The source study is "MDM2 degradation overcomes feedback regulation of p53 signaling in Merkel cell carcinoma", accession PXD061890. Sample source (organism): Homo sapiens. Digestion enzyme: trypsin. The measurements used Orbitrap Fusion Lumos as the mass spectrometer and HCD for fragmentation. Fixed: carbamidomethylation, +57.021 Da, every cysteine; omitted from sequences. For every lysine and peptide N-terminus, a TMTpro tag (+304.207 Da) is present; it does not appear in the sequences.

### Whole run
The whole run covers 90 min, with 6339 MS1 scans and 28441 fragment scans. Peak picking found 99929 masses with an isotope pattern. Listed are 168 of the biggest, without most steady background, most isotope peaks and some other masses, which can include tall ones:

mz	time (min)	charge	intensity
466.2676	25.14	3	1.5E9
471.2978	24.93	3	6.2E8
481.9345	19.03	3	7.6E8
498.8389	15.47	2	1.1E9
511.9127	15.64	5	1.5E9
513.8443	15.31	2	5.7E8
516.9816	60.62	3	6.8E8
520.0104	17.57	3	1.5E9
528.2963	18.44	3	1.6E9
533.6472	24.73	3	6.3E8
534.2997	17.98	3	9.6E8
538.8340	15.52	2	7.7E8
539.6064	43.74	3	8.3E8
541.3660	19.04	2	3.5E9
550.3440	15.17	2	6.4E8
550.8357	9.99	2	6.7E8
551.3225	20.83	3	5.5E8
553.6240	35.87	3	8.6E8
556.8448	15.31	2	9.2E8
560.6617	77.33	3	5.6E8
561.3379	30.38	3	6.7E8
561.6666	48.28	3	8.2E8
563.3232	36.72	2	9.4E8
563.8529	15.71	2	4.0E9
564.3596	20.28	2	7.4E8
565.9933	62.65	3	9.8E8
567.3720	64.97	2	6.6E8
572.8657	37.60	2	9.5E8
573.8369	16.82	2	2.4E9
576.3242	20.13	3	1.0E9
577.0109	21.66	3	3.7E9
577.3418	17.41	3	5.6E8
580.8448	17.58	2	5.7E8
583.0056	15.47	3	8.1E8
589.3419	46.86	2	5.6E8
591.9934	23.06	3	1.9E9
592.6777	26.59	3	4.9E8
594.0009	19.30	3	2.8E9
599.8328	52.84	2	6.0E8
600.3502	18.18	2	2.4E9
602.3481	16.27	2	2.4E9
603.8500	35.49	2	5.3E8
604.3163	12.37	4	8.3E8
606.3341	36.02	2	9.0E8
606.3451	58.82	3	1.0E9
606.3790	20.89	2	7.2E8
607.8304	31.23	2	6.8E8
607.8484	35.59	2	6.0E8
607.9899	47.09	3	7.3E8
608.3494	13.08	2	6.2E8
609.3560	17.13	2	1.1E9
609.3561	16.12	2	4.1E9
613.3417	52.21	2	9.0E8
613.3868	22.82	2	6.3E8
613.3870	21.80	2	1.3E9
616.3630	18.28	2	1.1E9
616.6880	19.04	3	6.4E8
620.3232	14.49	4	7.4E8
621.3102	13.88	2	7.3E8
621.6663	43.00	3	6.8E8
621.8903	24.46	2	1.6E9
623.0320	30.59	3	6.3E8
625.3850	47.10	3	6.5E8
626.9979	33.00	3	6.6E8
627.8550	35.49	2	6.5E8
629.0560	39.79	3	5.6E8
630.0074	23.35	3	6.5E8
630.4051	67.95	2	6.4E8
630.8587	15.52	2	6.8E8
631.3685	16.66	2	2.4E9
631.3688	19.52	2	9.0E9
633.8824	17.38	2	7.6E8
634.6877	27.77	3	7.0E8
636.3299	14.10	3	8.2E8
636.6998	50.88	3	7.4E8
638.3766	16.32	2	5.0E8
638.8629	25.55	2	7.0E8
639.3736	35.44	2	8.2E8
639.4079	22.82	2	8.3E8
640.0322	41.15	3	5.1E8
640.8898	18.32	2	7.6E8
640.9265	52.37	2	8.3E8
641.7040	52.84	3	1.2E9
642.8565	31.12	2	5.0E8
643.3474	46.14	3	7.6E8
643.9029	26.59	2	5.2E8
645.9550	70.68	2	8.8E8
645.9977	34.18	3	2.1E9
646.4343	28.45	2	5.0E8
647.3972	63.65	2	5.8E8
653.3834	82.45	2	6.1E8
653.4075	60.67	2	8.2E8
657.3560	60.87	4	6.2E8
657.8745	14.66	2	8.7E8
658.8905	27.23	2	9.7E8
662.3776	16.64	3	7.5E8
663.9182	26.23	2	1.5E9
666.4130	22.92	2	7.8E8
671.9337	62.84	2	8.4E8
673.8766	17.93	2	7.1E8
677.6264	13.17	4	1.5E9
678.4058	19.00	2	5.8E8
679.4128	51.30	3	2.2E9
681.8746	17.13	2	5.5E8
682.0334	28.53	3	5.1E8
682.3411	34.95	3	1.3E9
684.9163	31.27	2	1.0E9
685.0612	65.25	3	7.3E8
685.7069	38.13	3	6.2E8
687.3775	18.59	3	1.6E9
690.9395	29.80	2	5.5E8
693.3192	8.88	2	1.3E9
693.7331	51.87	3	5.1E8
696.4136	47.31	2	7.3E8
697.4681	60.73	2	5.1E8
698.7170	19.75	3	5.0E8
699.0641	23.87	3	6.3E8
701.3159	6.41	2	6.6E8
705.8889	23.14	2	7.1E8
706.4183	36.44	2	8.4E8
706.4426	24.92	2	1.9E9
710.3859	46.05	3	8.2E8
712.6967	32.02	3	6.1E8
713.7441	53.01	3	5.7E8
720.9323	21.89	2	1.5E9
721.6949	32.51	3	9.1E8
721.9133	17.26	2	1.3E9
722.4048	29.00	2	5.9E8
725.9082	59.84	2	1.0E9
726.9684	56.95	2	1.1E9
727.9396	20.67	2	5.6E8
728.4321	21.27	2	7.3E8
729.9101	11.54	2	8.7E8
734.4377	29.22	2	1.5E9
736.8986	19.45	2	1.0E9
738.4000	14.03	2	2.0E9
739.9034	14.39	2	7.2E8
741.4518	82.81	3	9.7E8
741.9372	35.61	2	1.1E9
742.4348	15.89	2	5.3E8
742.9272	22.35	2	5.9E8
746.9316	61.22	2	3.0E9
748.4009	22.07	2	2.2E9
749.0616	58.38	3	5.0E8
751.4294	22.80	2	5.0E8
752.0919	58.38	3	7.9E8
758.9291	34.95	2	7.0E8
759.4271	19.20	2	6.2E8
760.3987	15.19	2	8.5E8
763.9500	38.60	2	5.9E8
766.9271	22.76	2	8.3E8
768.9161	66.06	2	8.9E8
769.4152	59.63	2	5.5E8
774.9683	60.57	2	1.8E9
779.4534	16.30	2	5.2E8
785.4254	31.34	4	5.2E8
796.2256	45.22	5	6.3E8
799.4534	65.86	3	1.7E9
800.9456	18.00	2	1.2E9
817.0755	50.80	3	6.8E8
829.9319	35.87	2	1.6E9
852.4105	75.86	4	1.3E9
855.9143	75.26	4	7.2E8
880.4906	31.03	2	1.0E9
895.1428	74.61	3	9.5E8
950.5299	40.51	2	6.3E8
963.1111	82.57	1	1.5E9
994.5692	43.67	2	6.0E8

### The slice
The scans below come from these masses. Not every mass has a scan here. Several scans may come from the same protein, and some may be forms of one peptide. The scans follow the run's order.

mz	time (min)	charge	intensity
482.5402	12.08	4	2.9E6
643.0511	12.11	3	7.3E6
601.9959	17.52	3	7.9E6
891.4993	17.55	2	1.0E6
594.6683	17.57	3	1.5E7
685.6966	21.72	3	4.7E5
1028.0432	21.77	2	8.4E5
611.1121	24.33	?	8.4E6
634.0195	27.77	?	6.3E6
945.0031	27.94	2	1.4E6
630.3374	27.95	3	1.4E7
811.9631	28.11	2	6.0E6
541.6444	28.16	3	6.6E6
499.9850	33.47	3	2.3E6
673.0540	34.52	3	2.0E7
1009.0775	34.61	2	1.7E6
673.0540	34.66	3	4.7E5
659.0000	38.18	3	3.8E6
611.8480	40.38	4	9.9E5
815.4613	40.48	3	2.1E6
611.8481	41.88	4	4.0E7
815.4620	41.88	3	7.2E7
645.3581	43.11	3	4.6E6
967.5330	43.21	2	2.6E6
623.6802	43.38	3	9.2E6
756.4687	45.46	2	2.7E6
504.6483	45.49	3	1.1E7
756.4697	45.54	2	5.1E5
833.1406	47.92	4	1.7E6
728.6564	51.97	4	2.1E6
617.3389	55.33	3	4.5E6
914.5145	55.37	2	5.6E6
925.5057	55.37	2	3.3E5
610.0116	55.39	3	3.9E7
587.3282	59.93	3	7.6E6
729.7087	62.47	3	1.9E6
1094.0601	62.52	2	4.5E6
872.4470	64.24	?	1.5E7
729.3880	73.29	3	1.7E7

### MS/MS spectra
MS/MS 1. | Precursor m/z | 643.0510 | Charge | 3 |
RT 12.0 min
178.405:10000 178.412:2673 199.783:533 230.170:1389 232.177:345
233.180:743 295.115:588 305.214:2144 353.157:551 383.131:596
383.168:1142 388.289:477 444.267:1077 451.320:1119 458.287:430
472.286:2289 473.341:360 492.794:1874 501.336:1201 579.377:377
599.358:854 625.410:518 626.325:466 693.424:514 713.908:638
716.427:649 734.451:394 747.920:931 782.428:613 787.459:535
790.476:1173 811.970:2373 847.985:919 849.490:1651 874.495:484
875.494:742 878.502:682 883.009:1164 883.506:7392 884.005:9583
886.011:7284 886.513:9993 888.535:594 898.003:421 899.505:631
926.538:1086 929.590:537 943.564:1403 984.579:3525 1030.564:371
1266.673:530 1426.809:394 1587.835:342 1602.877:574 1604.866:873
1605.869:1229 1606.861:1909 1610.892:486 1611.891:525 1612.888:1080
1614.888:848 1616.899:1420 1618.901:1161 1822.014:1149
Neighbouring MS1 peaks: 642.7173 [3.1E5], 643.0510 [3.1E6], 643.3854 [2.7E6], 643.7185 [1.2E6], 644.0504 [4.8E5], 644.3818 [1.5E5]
Candidates, best first:
  PVSQARPPPNQK	99%
Protein: Parafibromin (CDC73, Q6P1J9)
Explained peaks:
tag ion: 305.214
y5^2: 444.267
y1: 451.320
b6^2: 472.286
a2: 473.341
y6^2: 492.794
b2: 501.336
y2: 579.377
y3: 693.424
y10^2: 713.908
b4: 716.427
b5: 787.459
y4: 790.476
b6-NH3: 926.538
b6: 943.564
y6: 984.579
y10: 1426.809

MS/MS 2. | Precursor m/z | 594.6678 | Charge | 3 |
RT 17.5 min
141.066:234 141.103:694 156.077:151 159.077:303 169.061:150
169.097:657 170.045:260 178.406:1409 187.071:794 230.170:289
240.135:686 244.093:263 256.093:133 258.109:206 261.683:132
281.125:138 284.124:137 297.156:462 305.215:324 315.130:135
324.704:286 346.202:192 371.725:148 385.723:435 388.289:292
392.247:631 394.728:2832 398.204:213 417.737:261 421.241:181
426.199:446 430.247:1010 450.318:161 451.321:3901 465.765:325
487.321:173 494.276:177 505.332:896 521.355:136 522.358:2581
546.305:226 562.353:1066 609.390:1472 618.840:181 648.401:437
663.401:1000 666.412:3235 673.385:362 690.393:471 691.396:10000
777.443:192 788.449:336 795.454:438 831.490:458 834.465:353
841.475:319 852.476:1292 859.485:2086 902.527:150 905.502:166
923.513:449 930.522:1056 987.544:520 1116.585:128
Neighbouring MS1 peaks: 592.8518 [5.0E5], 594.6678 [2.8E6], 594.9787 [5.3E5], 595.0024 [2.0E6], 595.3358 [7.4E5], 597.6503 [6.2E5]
Candidates, best first:
  SLGEPAAGEGSAK	99%
Protein: Ribonuclease P protein subunit p25 (RPP25, Q9BUL9)
Explained peaks:
int. SA-H2O: 141.066
int. PA-CO: 141.103
int. SA: 159.077
int. GE-H2O: 169.061
int. PA: 169.097
int. GE: 187.071
int. PAA: 240.135
int. GEG: 244.093
int. AGE: 258.109
y2^2: 261.683
int. GEP: 284.124
int. PAAG: 297.156
tag ion: 305.215
int. AGEG: 315.130
y4-H2O^2: 324.704
b1: 392.247
y6-H2O^2: 417.737
int. PAAGE: 426.199
y1: 451.321
b2-H2O: 487.321
b2: 505.332
y2: 522.358
y9^2: 546.305
b3: 562.353
y3: 609.390
y4-H2O: 648.401
a4: 663.401
y4: 666.412
b4-H2O: 673.385
b4: 691.396
y5-H2O: 777.443
b5: 788.449
y5: 795.454
a6: 831.490
y6-H2O: 834.465
b6-H2O: 841.475
y6: 852.476
b6: 859.485
a7: 902.527
y7-H2O: 905.502
y7: 923.513
b7: 930.522
b8: 987.544
b9: 1116.585

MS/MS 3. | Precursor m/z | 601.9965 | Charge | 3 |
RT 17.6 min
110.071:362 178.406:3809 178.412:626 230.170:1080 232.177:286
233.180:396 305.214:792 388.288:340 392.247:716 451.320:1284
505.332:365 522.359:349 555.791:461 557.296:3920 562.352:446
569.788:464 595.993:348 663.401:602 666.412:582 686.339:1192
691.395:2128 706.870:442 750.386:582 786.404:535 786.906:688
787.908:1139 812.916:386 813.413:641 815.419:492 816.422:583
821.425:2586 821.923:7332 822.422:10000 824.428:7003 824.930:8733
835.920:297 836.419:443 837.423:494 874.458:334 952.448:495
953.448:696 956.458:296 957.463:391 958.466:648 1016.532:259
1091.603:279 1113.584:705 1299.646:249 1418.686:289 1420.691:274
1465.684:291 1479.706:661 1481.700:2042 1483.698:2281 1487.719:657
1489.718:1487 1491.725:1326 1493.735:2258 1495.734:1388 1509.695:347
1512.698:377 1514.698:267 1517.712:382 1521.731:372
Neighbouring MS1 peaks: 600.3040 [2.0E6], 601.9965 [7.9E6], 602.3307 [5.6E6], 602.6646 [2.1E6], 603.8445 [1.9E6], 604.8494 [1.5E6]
Candidates, best first:
  SLGEPAAGEGSAK plus a sodium ion in place of a proton (+21.982 Da), site not determined	40%
  something else	60%
Protein: Ribonuclease P protein subunit p25 (RPP25, Q9BUL9), if the peptide is right
Explained peaks:
tag ion: 305.214
b1: 392.247
y1: 451.320
b2: 505.332
y2: 522.359
y9^2: 557.296
b3: 562.352
prec-H2O^3: 595.993
a4: 663.401
y4: 666.412
b4: 691.395
y12^2: 706.870
y6: 874.458
y8: 1016.532
y9: 1113.584
y11: 1299.646

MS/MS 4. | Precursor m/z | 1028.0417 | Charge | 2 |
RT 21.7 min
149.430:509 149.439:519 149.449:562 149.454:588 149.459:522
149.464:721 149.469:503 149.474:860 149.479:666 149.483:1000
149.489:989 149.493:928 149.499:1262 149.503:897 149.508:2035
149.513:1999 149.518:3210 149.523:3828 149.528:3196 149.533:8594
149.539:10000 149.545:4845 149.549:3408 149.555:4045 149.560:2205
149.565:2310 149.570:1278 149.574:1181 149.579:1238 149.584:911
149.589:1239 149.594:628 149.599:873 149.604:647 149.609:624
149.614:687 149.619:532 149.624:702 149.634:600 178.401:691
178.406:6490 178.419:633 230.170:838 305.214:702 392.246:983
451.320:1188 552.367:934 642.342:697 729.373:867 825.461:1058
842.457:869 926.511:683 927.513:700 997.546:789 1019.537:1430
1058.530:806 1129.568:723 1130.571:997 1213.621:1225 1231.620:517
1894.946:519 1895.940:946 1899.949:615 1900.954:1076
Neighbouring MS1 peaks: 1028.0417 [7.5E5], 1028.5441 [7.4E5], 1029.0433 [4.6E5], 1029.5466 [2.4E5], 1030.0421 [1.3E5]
Candidates, best first:
  SYSSISEATGSETK	90%
Protein: Platelet-activating factor acetylhydrolase IB subunit beta (PAFAH1B1, P43034)
Explained peaks:
tag ion: 305.214
b1: 392.246
y1: 451.320
y2: 552.367
b3: 642.342
b4: 729.373
y5: 825.461
b5: 842.457
y6: 926.511
y6 iso1: 927.513
y7: 997.546
b7: 1058.530
b8: 1129.568
b8 iso1: 1130.571
y9: 1213.621

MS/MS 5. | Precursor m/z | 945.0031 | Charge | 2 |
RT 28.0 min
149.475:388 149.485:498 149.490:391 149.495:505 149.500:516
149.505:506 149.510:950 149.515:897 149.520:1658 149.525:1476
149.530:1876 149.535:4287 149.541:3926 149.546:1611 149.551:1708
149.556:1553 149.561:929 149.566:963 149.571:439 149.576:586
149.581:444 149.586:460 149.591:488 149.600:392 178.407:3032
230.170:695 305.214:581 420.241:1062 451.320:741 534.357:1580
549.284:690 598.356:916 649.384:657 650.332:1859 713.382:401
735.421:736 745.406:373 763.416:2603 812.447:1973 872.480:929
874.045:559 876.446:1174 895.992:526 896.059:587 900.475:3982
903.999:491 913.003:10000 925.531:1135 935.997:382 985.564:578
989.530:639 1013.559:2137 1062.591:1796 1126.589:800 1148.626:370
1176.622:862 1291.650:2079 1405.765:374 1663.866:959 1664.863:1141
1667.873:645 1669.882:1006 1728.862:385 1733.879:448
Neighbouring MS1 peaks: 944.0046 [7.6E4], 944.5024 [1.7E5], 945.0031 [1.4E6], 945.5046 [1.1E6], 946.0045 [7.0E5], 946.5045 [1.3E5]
Candidates, best first:
  DETIHIYDM(ox)K	99%
Protein: p21-activated protein kinase-interacting protein 1 (PAK1IP1, Q9NWT1)
Explained peaks:
tag ion: 305.214
b1: 420.241
y1: 451.320
y2-CH4SO: 534.357
b2: 549.284
y2: 598.356
y3-CH4SO: 649.384
b3: 650.332
y3: 713.382
a4: 735.421
b4-H2O: 745.406
b4: 763.416
y4-CH4SO: 812.447
a5: 872.480
y4: 876.446
b5: 900.475
prec-CH4SO^2: 913.003
y5-CH4SO: 925.531
prec-H2O^2: 935.997
a6: 985.564
y5: 989.530
b6: 1013.559
y6-CH4SO: 1062.591
y6: 1126.589
a7: 1148.626
b7: 1176.622
b8: 1291.650
y9-CH4SO: 1405.765

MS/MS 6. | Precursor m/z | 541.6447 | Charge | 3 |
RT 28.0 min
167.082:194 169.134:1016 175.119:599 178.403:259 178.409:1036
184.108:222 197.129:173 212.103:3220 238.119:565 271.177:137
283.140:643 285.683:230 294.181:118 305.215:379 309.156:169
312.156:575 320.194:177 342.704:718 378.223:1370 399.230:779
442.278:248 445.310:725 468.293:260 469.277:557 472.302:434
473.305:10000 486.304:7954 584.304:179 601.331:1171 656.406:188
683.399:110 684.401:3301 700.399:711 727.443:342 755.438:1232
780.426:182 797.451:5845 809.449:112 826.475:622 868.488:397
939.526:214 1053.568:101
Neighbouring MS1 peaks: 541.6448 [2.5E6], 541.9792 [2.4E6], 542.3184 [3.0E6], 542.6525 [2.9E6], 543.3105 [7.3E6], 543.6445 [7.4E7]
Candidates, best first:
  PAPNAAPVDPTLR	99%
Protein: Parafibromin (CDC73, Q6P1J9)
Explained peaks:
int. PV-CO: 169.134
y1: 175.119
int. PN-CO: 184.108
int. PV: 197.129
int. PN: 212.103
y2-NH3: 271.177
int. APN: 283.140
tag ion: 305.215
int. PVD: 312.156
y7^2: 399.230
a2: 445.310
y4-H2O: 468.293
y4-NH3: 469.277
b2: 473.305
y4: 486.304
y5-NH3: 584.304
y5: 601.331
a4: 656.406
b4: 684.401
y6: 700.399
a5: 727.443
b5: 755.438
y7-NH3: 780.426
y7: 797.451
b6-NH3: 809.449
b6: 826.475
y8: 868.488
y9: 939.526
y10: 1053.568

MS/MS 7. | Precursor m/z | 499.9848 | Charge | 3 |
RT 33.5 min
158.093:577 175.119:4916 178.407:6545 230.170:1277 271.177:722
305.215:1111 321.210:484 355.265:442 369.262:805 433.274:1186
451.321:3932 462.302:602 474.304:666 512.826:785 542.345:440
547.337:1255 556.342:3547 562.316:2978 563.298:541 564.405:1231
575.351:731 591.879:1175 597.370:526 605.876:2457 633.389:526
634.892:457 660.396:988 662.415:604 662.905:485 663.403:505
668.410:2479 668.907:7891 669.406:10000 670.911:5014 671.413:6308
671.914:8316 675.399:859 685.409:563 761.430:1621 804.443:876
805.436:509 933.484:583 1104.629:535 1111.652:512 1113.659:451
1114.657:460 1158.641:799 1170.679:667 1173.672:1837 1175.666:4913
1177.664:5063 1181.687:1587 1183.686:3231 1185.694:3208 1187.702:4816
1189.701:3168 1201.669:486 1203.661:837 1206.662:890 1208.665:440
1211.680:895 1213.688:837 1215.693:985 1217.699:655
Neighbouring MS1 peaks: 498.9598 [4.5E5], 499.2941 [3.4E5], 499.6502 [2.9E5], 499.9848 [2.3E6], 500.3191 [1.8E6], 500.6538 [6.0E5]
Candidates, best first:
  KWTSVIR	99%
Protein: Platelet-activating factor acetylhydrolase IB subunit beta (PAFAH1B1, P43034)
Explained peaks:
y1-NH3: 158.093
y1: 175.119
y2-NH3: 271.177
tag ion: 305.215
b1^2: 369.262
b2^2: 462.302
y4: 474.304
b3^2: 512.826
b4-H2O^2: 547.337
b4^2: 556.342
y5: 575.351
b5^2: 605.876
b6^2: 662.415
y6: 761.430

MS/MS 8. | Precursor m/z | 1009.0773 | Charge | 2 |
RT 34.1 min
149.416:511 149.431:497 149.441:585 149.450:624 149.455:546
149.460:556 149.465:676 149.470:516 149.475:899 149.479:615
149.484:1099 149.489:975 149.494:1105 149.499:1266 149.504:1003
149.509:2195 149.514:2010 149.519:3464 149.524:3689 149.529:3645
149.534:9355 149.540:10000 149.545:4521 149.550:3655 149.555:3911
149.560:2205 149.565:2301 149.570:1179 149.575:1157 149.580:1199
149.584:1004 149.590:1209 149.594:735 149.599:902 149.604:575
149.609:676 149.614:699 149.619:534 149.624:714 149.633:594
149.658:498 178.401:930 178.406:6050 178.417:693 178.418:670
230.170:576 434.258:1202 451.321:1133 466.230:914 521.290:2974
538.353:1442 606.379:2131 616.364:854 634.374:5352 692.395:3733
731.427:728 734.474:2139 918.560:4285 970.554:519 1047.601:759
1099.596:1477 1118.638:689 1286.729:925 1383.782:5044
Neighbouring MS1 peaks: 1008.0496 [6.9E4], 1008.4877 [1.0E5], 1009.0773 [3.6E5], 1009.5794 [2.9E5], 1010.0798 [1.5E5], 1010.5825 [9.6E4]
Candidates, best first:
  ESLPPAAEPSPVSK	99%
Protein: p21-activated protein kinase-interacting protein 1 (PAK1IP1, Q9NWT1)
Explained peaks:
b1: 434.258
y1: 451.321
int. PPAAE: 466.230
b2: 521.290
y2: 538.353
a3: 606.379
b3-H2O: 616.364
b3: 634.374
y11^2: 692.395
b4: 731.427
y4: 734.474
y6: 918.560
b7: 970.554
y7: 1047.601
b8: 1099.596
y8: 1118.638
y10: 1286.729
y11: 1383.782

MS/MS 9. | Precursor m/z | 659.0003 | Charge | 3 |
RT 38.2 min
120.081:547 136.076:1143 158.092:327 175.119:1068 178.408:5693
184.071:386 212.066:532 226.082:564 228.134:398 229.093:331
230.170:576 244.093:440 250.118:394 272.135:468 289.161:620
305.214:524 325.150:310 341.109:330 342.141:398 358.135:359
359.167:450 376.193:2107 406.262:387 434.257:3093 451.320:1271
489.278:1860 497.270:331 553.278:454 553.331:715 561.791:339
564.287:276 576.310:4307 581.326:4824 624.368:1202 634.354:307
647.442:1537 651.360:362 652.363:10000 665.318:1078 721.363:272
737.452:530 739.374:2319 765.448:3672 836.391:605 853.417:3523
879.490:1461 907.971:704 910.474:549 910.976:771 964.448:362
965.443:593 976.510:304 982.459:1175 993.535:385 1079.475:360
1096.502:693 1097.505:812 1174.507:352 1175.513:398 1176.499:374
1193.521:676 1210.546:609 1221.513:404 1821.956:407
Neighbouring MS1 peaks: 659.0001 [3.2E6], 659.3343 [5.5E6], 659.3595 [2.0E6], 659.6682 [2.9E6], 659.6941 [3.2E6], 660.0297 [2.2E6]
Candidates, best first:
  EFALNNENYSLSNR	99%
Protein: Leucine zipper protein 1 (LUZP1, Q86V48)
Explained peaks:
immonium F: 120.081
immonium Y: 136.076
y1-NH3: 158.092
y1: 175.119
int. NE-H2O: 226.082
int. LN: 228.134
int. NN: 229.093
int. NE: 244.093
y2-NH3: 272.135
y2: 289.161
tag ion: 305.214
int. NNE: 358.135
y3-NH3: 359.167
y3: 376.193
a1: 406.262
b1: 434.257
y4: 489.278
a2: 553.331
y5: 576.310
b2: 581.326
a3: 624.368
b3-H2O: 634.354
b3: 652.363
y6-H2O: 721.363
a4: 737.452
y6: 739.374
b4: 765.448
y7-NH3: 836.391
y7: 853.417
b5: 879.490
y8-H2O: 964.448
b6-NH3: 976.510
y8: 982.459
b6: 993.535
y9-NH3: 1079.475
y9: 1096.502
y9 iso1: 1097.505
y10-NH3: 1193.521
y10: 1210.546

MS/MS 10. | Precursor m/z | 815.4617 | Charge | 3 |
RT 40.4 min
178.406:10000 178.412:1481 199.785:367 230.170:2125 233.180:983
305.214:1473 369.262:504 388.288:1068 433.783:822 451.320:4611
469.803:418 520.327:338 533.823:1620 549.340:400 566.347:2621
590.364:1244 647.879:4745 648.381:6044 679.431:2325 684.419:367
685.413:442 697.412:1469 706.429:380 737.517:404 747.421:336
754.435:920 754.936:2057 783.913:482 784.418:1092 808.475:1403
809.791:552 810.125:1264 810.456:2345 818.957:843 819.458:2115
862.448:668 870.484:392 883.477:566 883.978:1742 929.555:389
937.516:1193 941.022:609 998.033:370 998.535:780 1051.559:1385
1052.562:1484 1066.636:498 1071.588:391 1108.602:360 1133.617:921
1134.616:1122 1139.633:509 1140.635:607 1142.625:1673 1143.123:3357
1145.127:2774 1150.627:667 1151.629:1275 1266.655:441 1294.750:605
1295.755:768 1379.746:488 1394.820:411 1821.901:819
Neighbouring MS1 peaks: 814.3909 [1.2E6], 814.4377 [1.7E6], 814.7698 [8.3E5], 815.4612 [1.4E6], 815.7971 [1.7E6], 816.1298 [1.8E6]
Candidates, best first:
  KEAELDVNEELDK	99%
Protein: Platelet-activating factor acetylhydrolase IB subunit beta (PAFAH1B1, P43034)
Explained peaks:
tag ion: 305.214
b1^2: 369.262
b2^2: 433.783
y1: 451.320
b4^2: 533.823
y2: 566.347
b5^2: 590.364
b6^2: 647.879
b6^2 iso1: 648.381
y3: 679.431
b7^2: 697.412
b1: 737.517
b8^2: 754.435
y4: 808.475
prec-NH3^3: 809.791
prec-NH3^3 iso1: 810.125
prec-NH3^3 iso2: 810.456
b9^2: 818.957
b10^2: 883.477
y5: 937.516
y6: 1051.559
y6 iso1: 1052.562
b4: 1066.636
y7: 1150.627
b6: 1294.750
b6 iso1: 1295.755

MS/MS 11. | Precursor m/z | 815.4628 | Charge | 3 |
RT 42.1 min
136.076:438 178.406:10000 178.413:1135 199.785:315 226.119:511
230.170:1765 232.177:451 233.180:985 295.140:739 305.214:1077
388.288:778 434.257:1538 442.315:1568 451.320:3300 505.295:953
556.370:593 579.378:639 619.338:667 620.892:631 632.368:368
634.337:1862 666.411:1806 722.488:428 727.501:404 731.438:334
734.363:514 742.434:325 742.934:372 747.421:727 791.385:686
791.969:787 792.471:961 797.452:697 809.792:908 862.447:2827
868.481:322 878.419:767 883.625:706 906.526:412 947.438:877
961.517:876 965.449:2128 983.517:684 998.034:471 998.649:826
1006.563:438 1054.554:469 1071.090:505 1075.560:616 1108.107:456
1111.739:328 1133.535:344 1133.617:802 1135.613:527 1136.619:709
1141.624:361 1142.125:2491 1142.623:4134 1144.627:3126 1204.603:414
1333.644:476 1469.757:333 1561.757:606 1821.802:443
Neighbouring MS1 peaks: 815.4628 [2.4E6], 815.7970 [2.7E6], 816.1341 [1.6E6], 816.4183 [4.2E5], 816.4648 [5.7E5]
Candidates, best first:
  EAELDVNEELDKK	99%
Protein: Platelet-activating factor acetylhydrolase IB subunit beta (PAFAH1B1, P43034)
Explained peaks:
tag ion: 305.214
b1: 434.257
y2^2: 442.315
y1: 451.320
b2: 505.295
y4^2: 556.370
y5^2: 620.892
b3: 634.337
y7^2: 742.434
y7^2 iso1: 742.934
b4: 747.421
y8^2: 791.969
y8^2 iso1: 792.471
prec-NH3^3: 809.792
b5: 862.447
y2: 883.625
b6: 961.517
y3: 998.649
b7: 1075.560
y4: 1111.739
b8: 1204.603
b9: 1333.644
b11: 1561.757

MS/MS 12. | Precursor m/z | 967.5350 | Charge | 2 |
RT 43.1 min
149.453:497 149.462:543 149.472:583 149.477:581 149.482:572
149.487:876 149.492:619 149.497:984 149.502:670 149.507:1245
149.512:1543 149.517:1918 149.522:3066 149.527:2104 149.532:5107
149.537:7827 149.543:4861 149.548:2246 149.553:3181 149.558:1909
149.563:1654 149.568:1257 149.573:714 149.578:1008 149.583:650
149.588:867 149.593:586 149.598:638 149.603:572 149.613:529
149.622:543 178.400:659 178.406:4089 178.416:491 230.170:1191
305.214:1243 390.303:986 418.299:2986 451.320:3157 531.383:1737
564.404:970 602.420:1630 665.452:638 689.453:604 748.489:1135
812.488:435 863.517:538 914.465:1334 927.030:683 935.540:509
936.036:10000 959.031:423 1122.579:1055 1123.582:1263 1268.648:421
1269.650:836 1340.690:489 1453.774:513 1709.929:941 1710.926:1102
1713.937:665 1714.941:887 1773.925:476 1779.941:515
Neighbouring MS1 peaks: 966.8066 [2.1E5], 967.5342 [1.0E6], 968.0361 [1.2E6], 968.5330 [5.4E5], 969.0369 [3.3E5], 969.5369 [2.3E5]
Candidates, best first:
  LLASCSADM(ox)TIK	99%
Protein: Platelet-activating factor acetylhydrolase IB subunit beta (PAFAH1B1, P43034)
Explained peaks:
tag ion: 305.214
a1: 390.303
b1: 418.299
y1: 451.320
b2: 531.383
y2: 564.404
b3: 602.420
y3: 665.452
b4: 689.453
y4-CH4SO: 748.489
y4: 812.488
y5-CH4SO: 863.517
prec-CH4SO^2: 935.540
b8: 1122.579
b8 iso1: 1123.582
y9-CH4SO: 1268.648

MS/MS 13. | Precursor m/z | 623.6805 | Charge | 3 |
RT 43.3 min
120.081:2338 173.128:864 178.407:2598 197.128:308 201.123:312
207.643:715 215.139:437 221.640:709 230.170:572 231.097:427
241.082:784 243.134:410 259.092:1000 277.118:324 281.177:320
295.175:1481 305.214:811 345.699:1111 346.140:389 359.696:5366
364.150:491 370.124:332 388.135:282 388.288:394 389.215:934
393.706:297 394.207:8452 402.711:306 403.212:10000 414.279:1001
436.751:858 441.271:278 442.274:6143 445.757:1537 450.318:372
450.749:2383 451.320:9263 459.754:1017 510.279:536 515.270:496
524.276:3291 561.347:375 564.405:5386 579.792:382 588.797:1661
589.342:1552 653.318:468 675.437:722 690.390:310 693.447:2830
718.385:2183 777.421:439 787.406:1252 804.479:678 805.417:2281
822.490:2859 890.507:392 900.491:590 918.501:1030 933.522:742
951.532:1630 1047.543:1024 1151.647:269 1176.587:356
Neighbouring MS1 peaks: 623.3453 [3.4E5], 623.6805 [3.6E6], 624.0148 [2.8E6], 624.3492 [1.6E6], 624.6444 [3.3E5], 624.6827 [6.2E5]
Candidates, best first:
  HFESLEEELK	99%
Protein: Leucine zipper protein 1 (LUZP1, Q86V48)
Explained peaks:
immonium F: 120.081
int. SL-CO: 173.128
int. SL: 201.123
int. LE-CO: 215.139
b1^2: 221.640
int. EE-CO: 231.097
int. EE-H2O: 241.082
int. LE: 243.134
int. EE: 259.092
int. FE: 277.118
b2^2: 295.175
tag ion: 305.214
int. FES-H2O: 346.140
b3^2: 359.696
int. FES: 364.150
int. EEE-H2O: 370.124
int. EEE: 388.135
b4-H2O^2: 394.207
b4^2: 403.212
a1: 414.279
b1: 442.274
b5-H2O^2: 450.749
y1: 451.320
b5^2: 459.754
b6-H2O^2: 515.270
b6^2: 524.276
a2: 561.347
y2: 564.405
b7-H2O^2: 579.792
b7^2: 588.797
b2: 589.342
b8^2: 653.318
y3-H2O: 675.437
a3: 690.390
y3: 693.447
b3: 718.385
a4: 777.421
b4-H2O: 787.406
y4-H2O: 804.479
b4: 805.417
y4: 822.490
a5: 890.507
b5-H2O: 900.491
b5: 918.501
y5-H2O: 933.522
y5: 951.532
b6: 1047.543
y7: 1151.647
b7: 1176.587

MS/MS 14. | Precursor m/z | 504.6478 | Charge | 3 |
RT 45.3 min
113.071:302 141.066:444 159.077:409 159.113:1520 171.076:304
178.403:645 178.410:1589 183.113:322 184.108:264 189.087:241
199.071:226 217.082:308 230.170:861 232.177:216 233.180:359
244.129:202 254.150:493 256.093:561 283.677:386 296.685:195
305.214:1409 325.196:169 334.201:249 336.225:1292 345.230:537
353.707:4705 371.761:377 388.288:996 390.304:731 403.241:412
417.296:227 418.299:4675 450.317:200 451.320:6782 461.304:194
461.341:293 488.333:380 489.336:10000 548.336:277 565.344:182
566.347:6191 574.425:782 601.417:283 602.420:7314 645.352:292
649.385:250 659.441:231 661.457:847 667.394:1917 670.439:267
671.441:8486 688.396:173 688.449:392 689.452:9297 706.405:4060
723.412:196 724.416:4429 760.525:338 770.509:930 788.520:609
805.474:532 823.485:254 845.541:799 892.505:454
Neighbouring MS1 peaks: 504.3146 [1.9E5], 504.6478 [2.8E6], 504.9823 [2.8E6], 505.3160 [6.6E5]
Candidates, best first:
  LALSVGTDK	99%
Protein: p21-activated protein kinase-interacting protein 1 (PAK1IP1, Q9NWT1)
Explained peaks:
int. GT-H2O: 141.066
int. GT: 159.077
int. TD-CO: 189.087
int. TD-H2O: 199.071
int. TD: 217.082
int. SVG: 244.129
y2^2: 283.677
tag ion: 305.214
y3-H2O^2: 325.196
y3^2: 334.201
y4-H2O^2: 353.707
a1: 390.304
y5-H2O^2: 403.241
b1: 418.299
y1: 451.320
a2: 461.341
b2: 489.336
y2-H2O: 548.336
y2: 566.347
a3: 574.425
b3: 602.420
y3-H2O: 649.385
a4: 661.457
y3: 667.394
b4-H2O: 671.441
b4: 689.452
y4-H2O: 706.405
y4: 724.416
a5: 760.525
b5-H2O: 770.509
b5: 788.520
y5-H2O: 805.474
y5: 823.485
b6: 845.541
y6-H2O: 892.505

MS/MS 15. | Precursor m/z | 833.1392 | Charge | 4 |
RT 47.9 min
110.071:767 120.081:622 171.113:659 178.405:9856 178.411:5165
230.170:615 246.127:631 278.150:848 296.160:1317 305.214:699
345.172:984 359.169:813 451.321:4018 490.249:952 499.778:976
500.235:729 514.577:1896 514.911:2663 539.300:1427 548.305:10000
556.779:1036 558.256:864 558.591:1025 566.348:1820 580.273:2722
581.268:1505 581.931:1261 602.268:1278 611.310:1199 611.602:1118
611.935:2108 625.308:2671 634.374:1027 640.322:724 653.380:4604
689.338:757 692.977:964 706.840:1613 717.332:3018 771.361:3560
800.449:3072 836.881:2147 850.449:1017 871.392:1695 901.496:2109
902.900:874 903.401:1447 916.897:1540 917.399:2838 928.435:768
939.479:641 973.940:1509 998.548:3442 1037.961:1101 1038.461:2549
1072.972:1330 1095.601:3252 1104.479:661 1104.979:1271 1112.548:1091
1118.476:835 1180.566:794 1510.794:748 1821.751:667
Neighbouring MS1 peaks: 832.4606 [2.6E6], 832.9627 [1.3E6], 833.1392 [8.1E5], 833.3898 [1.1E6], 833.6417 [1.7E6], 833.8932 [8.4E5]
Candidates, best first:
  CDHPAGGIHYEMCIECPPTFSDK	99%
Protein: Tyrosine-protein phosphatase non-receptor type 12 (PTPN12, Q05209)
Explained peaks:
immonium H: 110.071
immonium F: 120.081
int. GI: 171.113
int. PPT-H2O: 278.150
int. PPT: 296.160
tag ion: 305.214
b3^2: 359.169
y1: 451.321
y6^2: 499.778
b7^2: 500.235
b11^3: 514.577
b11^3 iso1: 514.911
y7-H2O^2: 539.300
y7^2: 548.305
b8^2: 556.779
b12^3: 558.256
b12^3 iso1: 558.591
y2: 566.348
b2: 580.273
b13^3: 611.602
b13^3 iso1: 611.935
b9^2: 625.308
y3: 653.380
a3: 689.338
b10^2: 706.840
b3: 717.332
b11^2: 771.361
y4: 800.449
b12^2: 836.881
y5: 901.496
b13^2: 916.897
b13^2 iso1: 917.399
y6: 998.548
b15^2: 1037.961
b15^2 iso1: 1038.461
y7: 1095.601
b8: 1112.548

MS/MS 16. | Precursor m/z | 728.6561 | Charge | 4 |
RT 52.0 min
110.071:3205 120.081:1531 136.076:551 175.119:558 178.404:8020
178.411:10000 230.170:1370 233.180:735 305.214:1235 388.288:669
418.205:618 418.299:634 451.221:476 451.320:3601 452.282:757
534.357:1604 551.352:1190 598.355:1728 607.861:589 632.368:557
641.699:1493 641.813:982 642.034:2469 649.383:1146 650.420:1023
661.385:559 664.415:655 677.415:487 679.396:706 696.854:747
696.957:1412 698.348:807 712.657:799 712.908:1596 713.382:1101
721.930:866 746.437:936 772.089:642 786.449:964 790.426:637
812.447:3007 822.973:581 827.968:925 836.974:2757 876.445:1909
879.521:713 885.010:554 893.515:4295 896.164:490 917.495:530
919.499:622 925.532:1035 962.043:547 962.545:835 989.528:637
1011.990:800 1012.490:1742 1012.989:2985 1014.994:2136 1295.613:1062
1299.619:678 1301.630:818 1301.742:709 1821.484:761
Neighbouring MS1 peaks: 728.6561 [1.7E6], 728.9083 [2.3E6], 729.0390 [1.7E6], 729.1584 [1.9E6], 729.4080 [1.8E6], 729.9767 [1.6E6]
Against scan 5, the neutral mass is about 1022.60 Da heavier. Recurring here: that scan's y1, y2, y3, y4 and y5.
Candidates, best first:
  FVVTGSKDETIHIYDM(ox)K	99%
Protein: p21-activated protein kinase-interacting protein 1 (PAK1IP1, Q9NWT1)
Explained peaks:
immonium H: 110.071
immonium F: 120.081
immonium Y: 136.076
tag ion: 305.214
y1: 451.320
b1: 452.282
y2-CH4SO: 534.357
b2: 551.352
y2: 598.355
b12^3: 641.699
b12^3 iso1: 642.034
y3-CH4SO: 649.383
b3: 650.420
b7^2: 664.415
b13^3: 679.396
prec-CH4SO^4: 712.657
prec-CH4SO^4 iso1: 712.908
y3: 713.382
b8^2: 721.930
b15^3: 772.089
b9^2: 786.449
y4-CH4SO: 812.447
b10-H2O^2: 827.968
b10^2: 836.974
y4: 876.445
b11-NH3^2: 885.010
b11^2: 893.515
y5-CH4SO: 925.532
b12^2: 962.043
b12^2 iso1: 962.545
y5: 989.528

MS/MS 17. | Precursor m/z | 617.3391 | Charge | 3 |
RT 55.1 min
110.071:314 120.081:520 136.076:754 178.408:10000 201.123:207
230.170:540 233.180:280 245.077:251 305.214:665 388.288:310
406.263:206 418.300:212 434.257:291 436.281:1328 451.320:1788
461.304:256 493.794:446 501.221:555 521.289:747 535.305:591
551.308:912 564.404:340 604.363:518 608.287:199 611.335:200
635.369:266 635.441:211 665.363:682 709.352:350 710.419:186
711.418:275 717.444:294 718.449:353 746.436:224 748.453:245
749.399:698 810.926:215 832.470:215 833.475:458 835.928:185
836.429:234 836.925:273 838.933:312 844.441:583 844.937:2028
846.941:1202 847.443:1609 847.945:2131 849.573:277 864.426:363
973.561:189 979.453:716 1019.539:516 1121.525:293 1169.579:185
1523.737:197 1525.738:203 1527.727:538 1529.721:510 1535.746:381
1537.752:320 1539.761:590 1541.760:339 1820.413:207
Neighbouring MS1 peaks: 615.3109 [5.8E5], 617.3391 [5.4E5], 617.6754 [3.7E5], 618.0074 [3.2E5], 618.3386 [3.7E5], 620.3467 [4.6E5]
Candidates, best first:
  TDLDDDITALK with a sodium ion in place of a proton (+21.982 Da); the site is not settled	90%
Protein: Parafibromin (CDC73, Q6P1J9)
Explained peaks:
tag ion: 305.214
b1: 406.263
y1: 451.320
y6^2: 493.794
b2: 521.289
y7^2: 551.308
y2: 564.404
prec-H2O^3: 611.335
y3: 635.441
y9^2: 665.363
b4: 749.399
a5: 836.429
y5: 849.573
b5: 864.426

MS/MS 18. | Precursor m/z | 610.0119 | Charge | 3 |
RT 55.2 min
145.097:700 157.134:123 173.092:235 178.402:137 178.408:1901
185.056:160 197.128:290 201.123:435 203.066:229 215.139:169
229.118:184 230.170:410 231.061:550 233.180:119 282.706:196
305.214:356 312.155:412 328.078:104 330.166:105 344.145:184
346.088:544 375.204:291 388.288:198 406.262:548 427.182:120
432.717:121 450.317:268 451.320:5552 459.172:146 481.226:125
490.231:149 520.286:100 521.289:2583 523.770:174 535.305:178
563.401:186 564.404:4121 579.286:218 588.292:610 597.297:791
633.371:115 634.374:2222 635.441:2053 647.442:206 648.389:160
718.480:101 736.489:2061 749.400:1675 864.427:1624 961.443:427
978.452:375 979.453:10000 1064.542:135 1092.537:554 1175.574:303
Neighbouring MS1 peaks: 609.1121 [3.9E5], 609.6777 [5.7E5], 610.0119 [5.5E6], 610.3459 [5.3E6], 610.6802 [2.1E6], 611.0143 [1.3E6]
Relative to scan 17, the neutral mass is about 21.98 Da lighter. Recurring here: that scan's b1, b2, b4, b5, y1, y2 and y3.
Candidates, best first:
  TDLDDDITALK	99%
Protein: Parafibromin (CDC73, Q6P1J9)
Explained peaks:
int. TA-CO: 145.097
int. TA: 173.092
int. IT-H2O: 197.128
int. DL-CO: 201.123
int. DD-CO: 203.066
int. IT: 215.139
int. DL: 229.118
int. DD: 231.061
y2^2: 282.706
tag ion: 305.214
int. DIT-H2O: 312.155
int. DIT: 330.166
int. DLD: 344.145
int. DDD: 346.088
b1: 406.262
y1: 451.320
int. DLDD: 459.172
b2: 521.289
y2: 564.404
b3: 634.374
y3: 635.441
y4-H2O: 718.480
y4: 736.489
b4: 749.400
b5: 864.427
b6-H2O: 961.443
b6: 979.453
a7: 1064.542
b7: 1092.537
b8-H2O: 1175.574

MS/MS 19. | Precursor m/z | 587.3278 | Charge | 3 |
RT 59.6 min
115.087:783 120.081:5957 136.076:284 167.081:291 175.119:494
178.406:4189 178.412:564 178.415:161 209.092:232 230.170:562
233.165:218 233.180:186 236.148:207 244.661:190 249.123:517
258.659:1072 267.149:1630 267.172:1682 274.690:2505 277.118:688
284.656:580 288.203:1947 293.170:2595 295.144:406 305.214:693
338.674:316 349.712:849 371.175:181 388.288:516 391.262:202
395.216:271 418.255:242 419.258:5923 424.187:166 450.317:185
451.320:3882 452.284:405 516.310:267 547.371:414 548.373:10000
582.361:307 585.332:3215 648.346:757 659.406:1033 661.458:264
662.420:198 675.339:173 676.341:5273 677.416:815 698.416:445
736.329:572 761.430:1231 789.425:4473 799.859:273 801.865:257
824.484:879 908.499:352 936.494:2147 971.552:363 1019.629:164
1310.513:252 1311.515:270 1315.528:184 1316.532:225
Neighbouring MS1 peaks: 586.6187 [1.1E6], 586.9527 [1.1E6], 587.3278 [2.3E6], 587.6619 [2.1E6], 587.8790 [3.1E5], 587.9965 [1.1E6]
Candidates, best first:
  NPCIFFEPK	99%
Protein: 2-oxoisovalerate dehydrogenase subunit beta, mitochondrial (BCKDHB, P21953)
Explained peaks:
immonium F: 120.081
int. FE-CO: 249.123
int. FF-CO: 267.149
y2^2: 274.690
int. FE: 277.118
int. FF: 295.144
tag ion: 305.214
int. PCI: 371.175
a1: 391.262
b1: 419.258
int. FFE: 424.187
y1: 451.320
b2: 516.310
y2: 548.373
a3: 648.346
y3-H2O: 659.406
b3: 676.341
y3: 677.416
a4: 761.430
b4: 789.425
y4: 824.484
a5: 908.499
b5: 936.494
y5: 971.552

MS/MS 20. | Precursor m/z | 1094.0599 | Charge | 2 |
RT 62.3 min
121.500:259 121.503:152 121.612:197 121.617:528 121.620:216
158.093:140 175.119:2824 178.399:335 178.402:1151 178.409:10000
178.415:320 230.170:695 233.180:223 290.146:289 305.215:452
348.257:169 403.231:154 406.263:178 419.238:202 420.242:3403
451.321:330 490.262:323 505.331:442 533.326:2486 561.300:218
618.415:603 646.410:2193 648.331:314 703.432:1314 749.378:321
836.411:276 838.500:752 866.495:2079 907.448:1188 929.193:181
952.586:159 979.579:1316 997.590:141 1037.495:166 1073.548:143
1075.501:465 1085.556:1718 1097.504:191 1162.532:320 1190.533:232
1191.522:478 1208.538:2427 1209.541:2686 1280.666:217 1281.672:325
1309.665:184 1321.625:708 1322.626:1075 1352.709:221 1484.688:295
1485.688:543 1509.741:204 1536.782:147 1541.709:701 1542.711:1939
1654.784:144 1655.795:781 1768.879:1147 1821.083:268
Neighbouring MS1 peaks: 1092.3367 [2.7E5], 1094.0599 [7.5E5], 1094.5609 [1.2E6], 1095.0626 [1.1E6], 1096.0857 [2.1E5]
Candidates, best first:
  DLLGYLN(deam)GEASTSASIDR	90%
Protein: Parafibromin (CDC73, Q6P1J9)
Explained peaks:
y1-NH3: 158.093
y1: 175.119
y2: 290.146
tag ion: 305.215
y3: 403.231
b1: 420.242
y4: 490.262
a2: 505.331
b2: 533.326
y5: 561.300
a3: 618.415
b3: 646.410
y6: 648.331
b4: 703.432
y7: 749.378
y8: 836.411
a5: 838.500
b5: 866.495
y9: 907.448
b6: 979.579
y11-H2O: 1075.501
prec-NH3^2: 1085.556
y12-H2O: 1190.533
y12-NH3: 1191.522
y12: 1208.538
y12 iso1: 1209.541
b9: 1280.666
b9 iso1: 1281.672
y13: 1321.625
y13 iso1: 1322.626
y14: 1484.688
y15: 1541.709
y16: 1654.784

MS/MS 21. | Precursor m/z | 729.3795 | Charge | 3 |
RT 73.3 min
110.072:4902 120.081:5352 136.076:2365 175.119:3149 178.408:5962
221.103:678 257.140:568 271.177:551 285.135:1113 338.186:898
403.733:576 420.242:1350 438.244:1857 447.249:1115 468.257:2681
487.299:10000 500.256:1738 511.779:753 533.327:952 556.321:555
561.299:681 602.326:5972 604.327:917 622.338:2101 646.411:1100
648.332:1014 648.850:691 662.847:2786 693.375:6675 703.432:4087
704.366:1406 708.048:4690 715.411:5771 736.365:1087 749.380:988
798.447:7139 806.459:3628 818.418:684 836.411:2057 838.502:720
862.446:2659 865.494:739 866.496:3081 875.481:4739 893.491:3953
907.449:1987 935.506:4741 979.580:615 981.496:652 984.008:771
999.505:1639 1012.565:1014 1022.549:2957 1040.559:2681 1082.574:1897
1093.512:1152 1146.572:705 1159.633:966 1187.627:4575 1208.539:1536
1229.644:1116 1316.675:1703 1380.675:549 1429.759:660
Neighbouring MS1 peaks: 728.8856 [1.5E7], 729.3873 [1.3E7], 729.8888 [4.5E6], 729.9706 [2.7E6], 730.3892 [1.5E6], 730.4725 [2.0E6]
Against scan 20, this peptide measures about 0.99 Da lighter. Recurring here: that scan's b5, b6, y1, y5, y6, y7, y8 and y9.
Candidates, best first:
  DLLGYLNGEASTSASIDR	99%
Protein: Parafibromin (CDC73, Q6P1J9)
Explained peaks:
immonium Y: 136.076
y1: 175.119
b1: 420.242
b2: 533.327
y5: 561.299
b3: 646.411
y6: 648.332
b4: 703.432
y7: 749.380
y8: 836.411
a5: 838.502
b5: 866.496
y9: 907.449
b6: 979.580
y11: 1093.512
Apparently also in the isolation window: DTTALSFFHM(ox)LNGAALR, 3+, precursor 729.05. Ions: y5 487.299, b3 622.338, b4 693.375, b5 806.459, b6 893.491, b7 1040.559, b8 1187.627

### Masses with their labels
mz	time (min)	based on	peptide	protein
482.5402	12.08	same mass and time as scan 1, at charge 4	PVSQARPPPNQK	CDC73
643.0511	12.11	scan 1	PVSQARPPPNQK	CDC73
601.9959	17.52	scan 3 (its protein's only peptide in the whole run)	SLGEPAAGEGSAK plus a sodium ion in place of a proton (+21.982 Da), site not determined (only a guess)	RPP25, if the peptide is right (rests on one peptide)
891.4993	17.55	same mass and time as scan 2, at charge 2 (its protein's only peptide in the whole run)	SLGEPAAGEGSAK	RPP25 (rests on one peptide)
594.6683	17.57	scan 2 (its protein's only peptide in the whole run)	SLGEPAAGEGSAK	RPP25 (rests on one peptide)
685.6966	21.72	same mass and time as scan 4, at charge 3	SYSSISEATGSETK	PAFAH1B1
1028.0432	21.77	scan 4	SYSSISEATGSETK	PAFAH1B1
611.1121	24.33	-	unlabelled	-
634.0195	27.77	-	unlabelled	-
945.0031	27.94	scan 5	DETIHIYDM(ox)K	PAK1IP1
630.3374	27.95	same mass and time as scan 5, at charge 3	DETIHIYDM(ox)K	PAK1IP1
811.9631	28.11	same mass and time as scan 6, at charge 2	PAPNAAPVDPTLR	CDC73
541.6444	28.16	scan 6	PAPNAAPVDPTLR	CDC73
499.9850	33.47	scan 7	KWTSVIR	PAFAH1B1
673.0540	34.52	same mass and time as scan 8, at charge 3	ESLPPAAEPSPVSK	PAK1IP1
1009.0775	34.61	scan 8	ESLPPAAEPSPVSK	PAK1IP1
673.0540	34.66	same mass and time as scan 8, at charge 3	ESLPPAAEPSPVSK	PAK1IP1
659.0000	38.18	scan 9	EFALNNENYSLSNR	LUZP1
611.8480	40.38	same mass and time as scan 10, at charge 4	KEAELDVNEELDK	PAFAH1B1
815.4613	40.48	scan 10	KEAELDVNEELDK	PAFAH1B1
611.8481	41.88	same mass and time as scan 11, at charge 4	EAELDVNEELDKK	PAFAH1B1
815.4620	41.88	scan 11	EAELDVNEELDKK	PAFAH1B1
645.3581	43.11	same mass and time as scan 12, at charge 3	LLASCSADM(ox)TIK	PAFAH1B1
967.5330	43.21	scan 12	LLASCSADM(ox)TIK	PAFAH1B1
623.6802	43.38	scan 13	HFESLEEELK	LUZP1
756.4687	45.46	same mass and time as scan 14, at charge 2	LALSVGTDK	PAK1IP1
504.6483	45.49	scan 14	LALSVGTDK	PAK1IP1
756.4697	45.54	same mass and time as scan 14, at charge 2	LALSVGTDK	PAK1IP1
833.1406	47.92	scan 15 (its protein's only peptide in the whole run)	CDHPAGGIHYEMCIECPPTFSDK	PTPN12 (rests on one peptide)
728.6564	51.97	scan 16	FVVTGSKDETIHIYDM(ox)K	PAK1IP1
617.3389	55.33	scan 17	TDLDDDITALK and a sodium ion in place of a proton (+21.982 Da), position not fixed by the fragments	CDC73
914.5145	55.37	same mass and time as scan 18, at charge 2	TDLDDDITALK	CDC73
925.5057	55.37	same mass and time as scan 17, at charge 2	TDLDDDITALK, carrying a sodium ion in place of a proton (+21.982 Da) at an undetermined site	CDC73
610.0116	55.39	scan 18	TDLDDDITALK	CDC73
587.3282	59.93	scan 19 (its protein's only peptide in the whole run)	NPCIFFEPK	BCKDHB (rests on one peptide)
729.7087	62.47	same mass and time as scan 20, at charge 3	DLLGYLN(deam)GEASTSASIDR	CDC73
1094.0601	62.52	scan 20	DLLGYLN(deam)GEASTSASIDR	CDC73
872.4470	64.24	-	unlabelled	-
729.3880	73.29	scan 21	DLLGYLNGEASTSASIDR	CDC73

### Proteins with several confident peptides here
- Scans 1, 6, 17, 18, 20 and 21: 4 peptides of Parafibromin (CDC73, Q6P1J9). These scans cover residues 93-110, 199-209, 269-281 and 343-354 of its 531 residues.
- Scans 4, 7, 10, 11 and 12: 5 peptides of Platelet-activating factor acetylhydrolase IB subunit beta (PAFAH1B1, P43034). These scans cover residues 33-46, 54-60, 164-175 and 289-302 of its 410 residues.
- Scans 5, 8, 14 and 16: 4 peptides of p21-activated protein kinase-interacting protein 1 (PAK1IP1, Q9NWT1). These scans cover residues 54-70, 137-145 and 311-324 of its 392 residues.
- Scans 9 and 13: 2 peptides of Leucine zipper protein 1 (LUZP1, Q86V48). These scans cover residues 304-313 and 406-419 of its 1076 residues.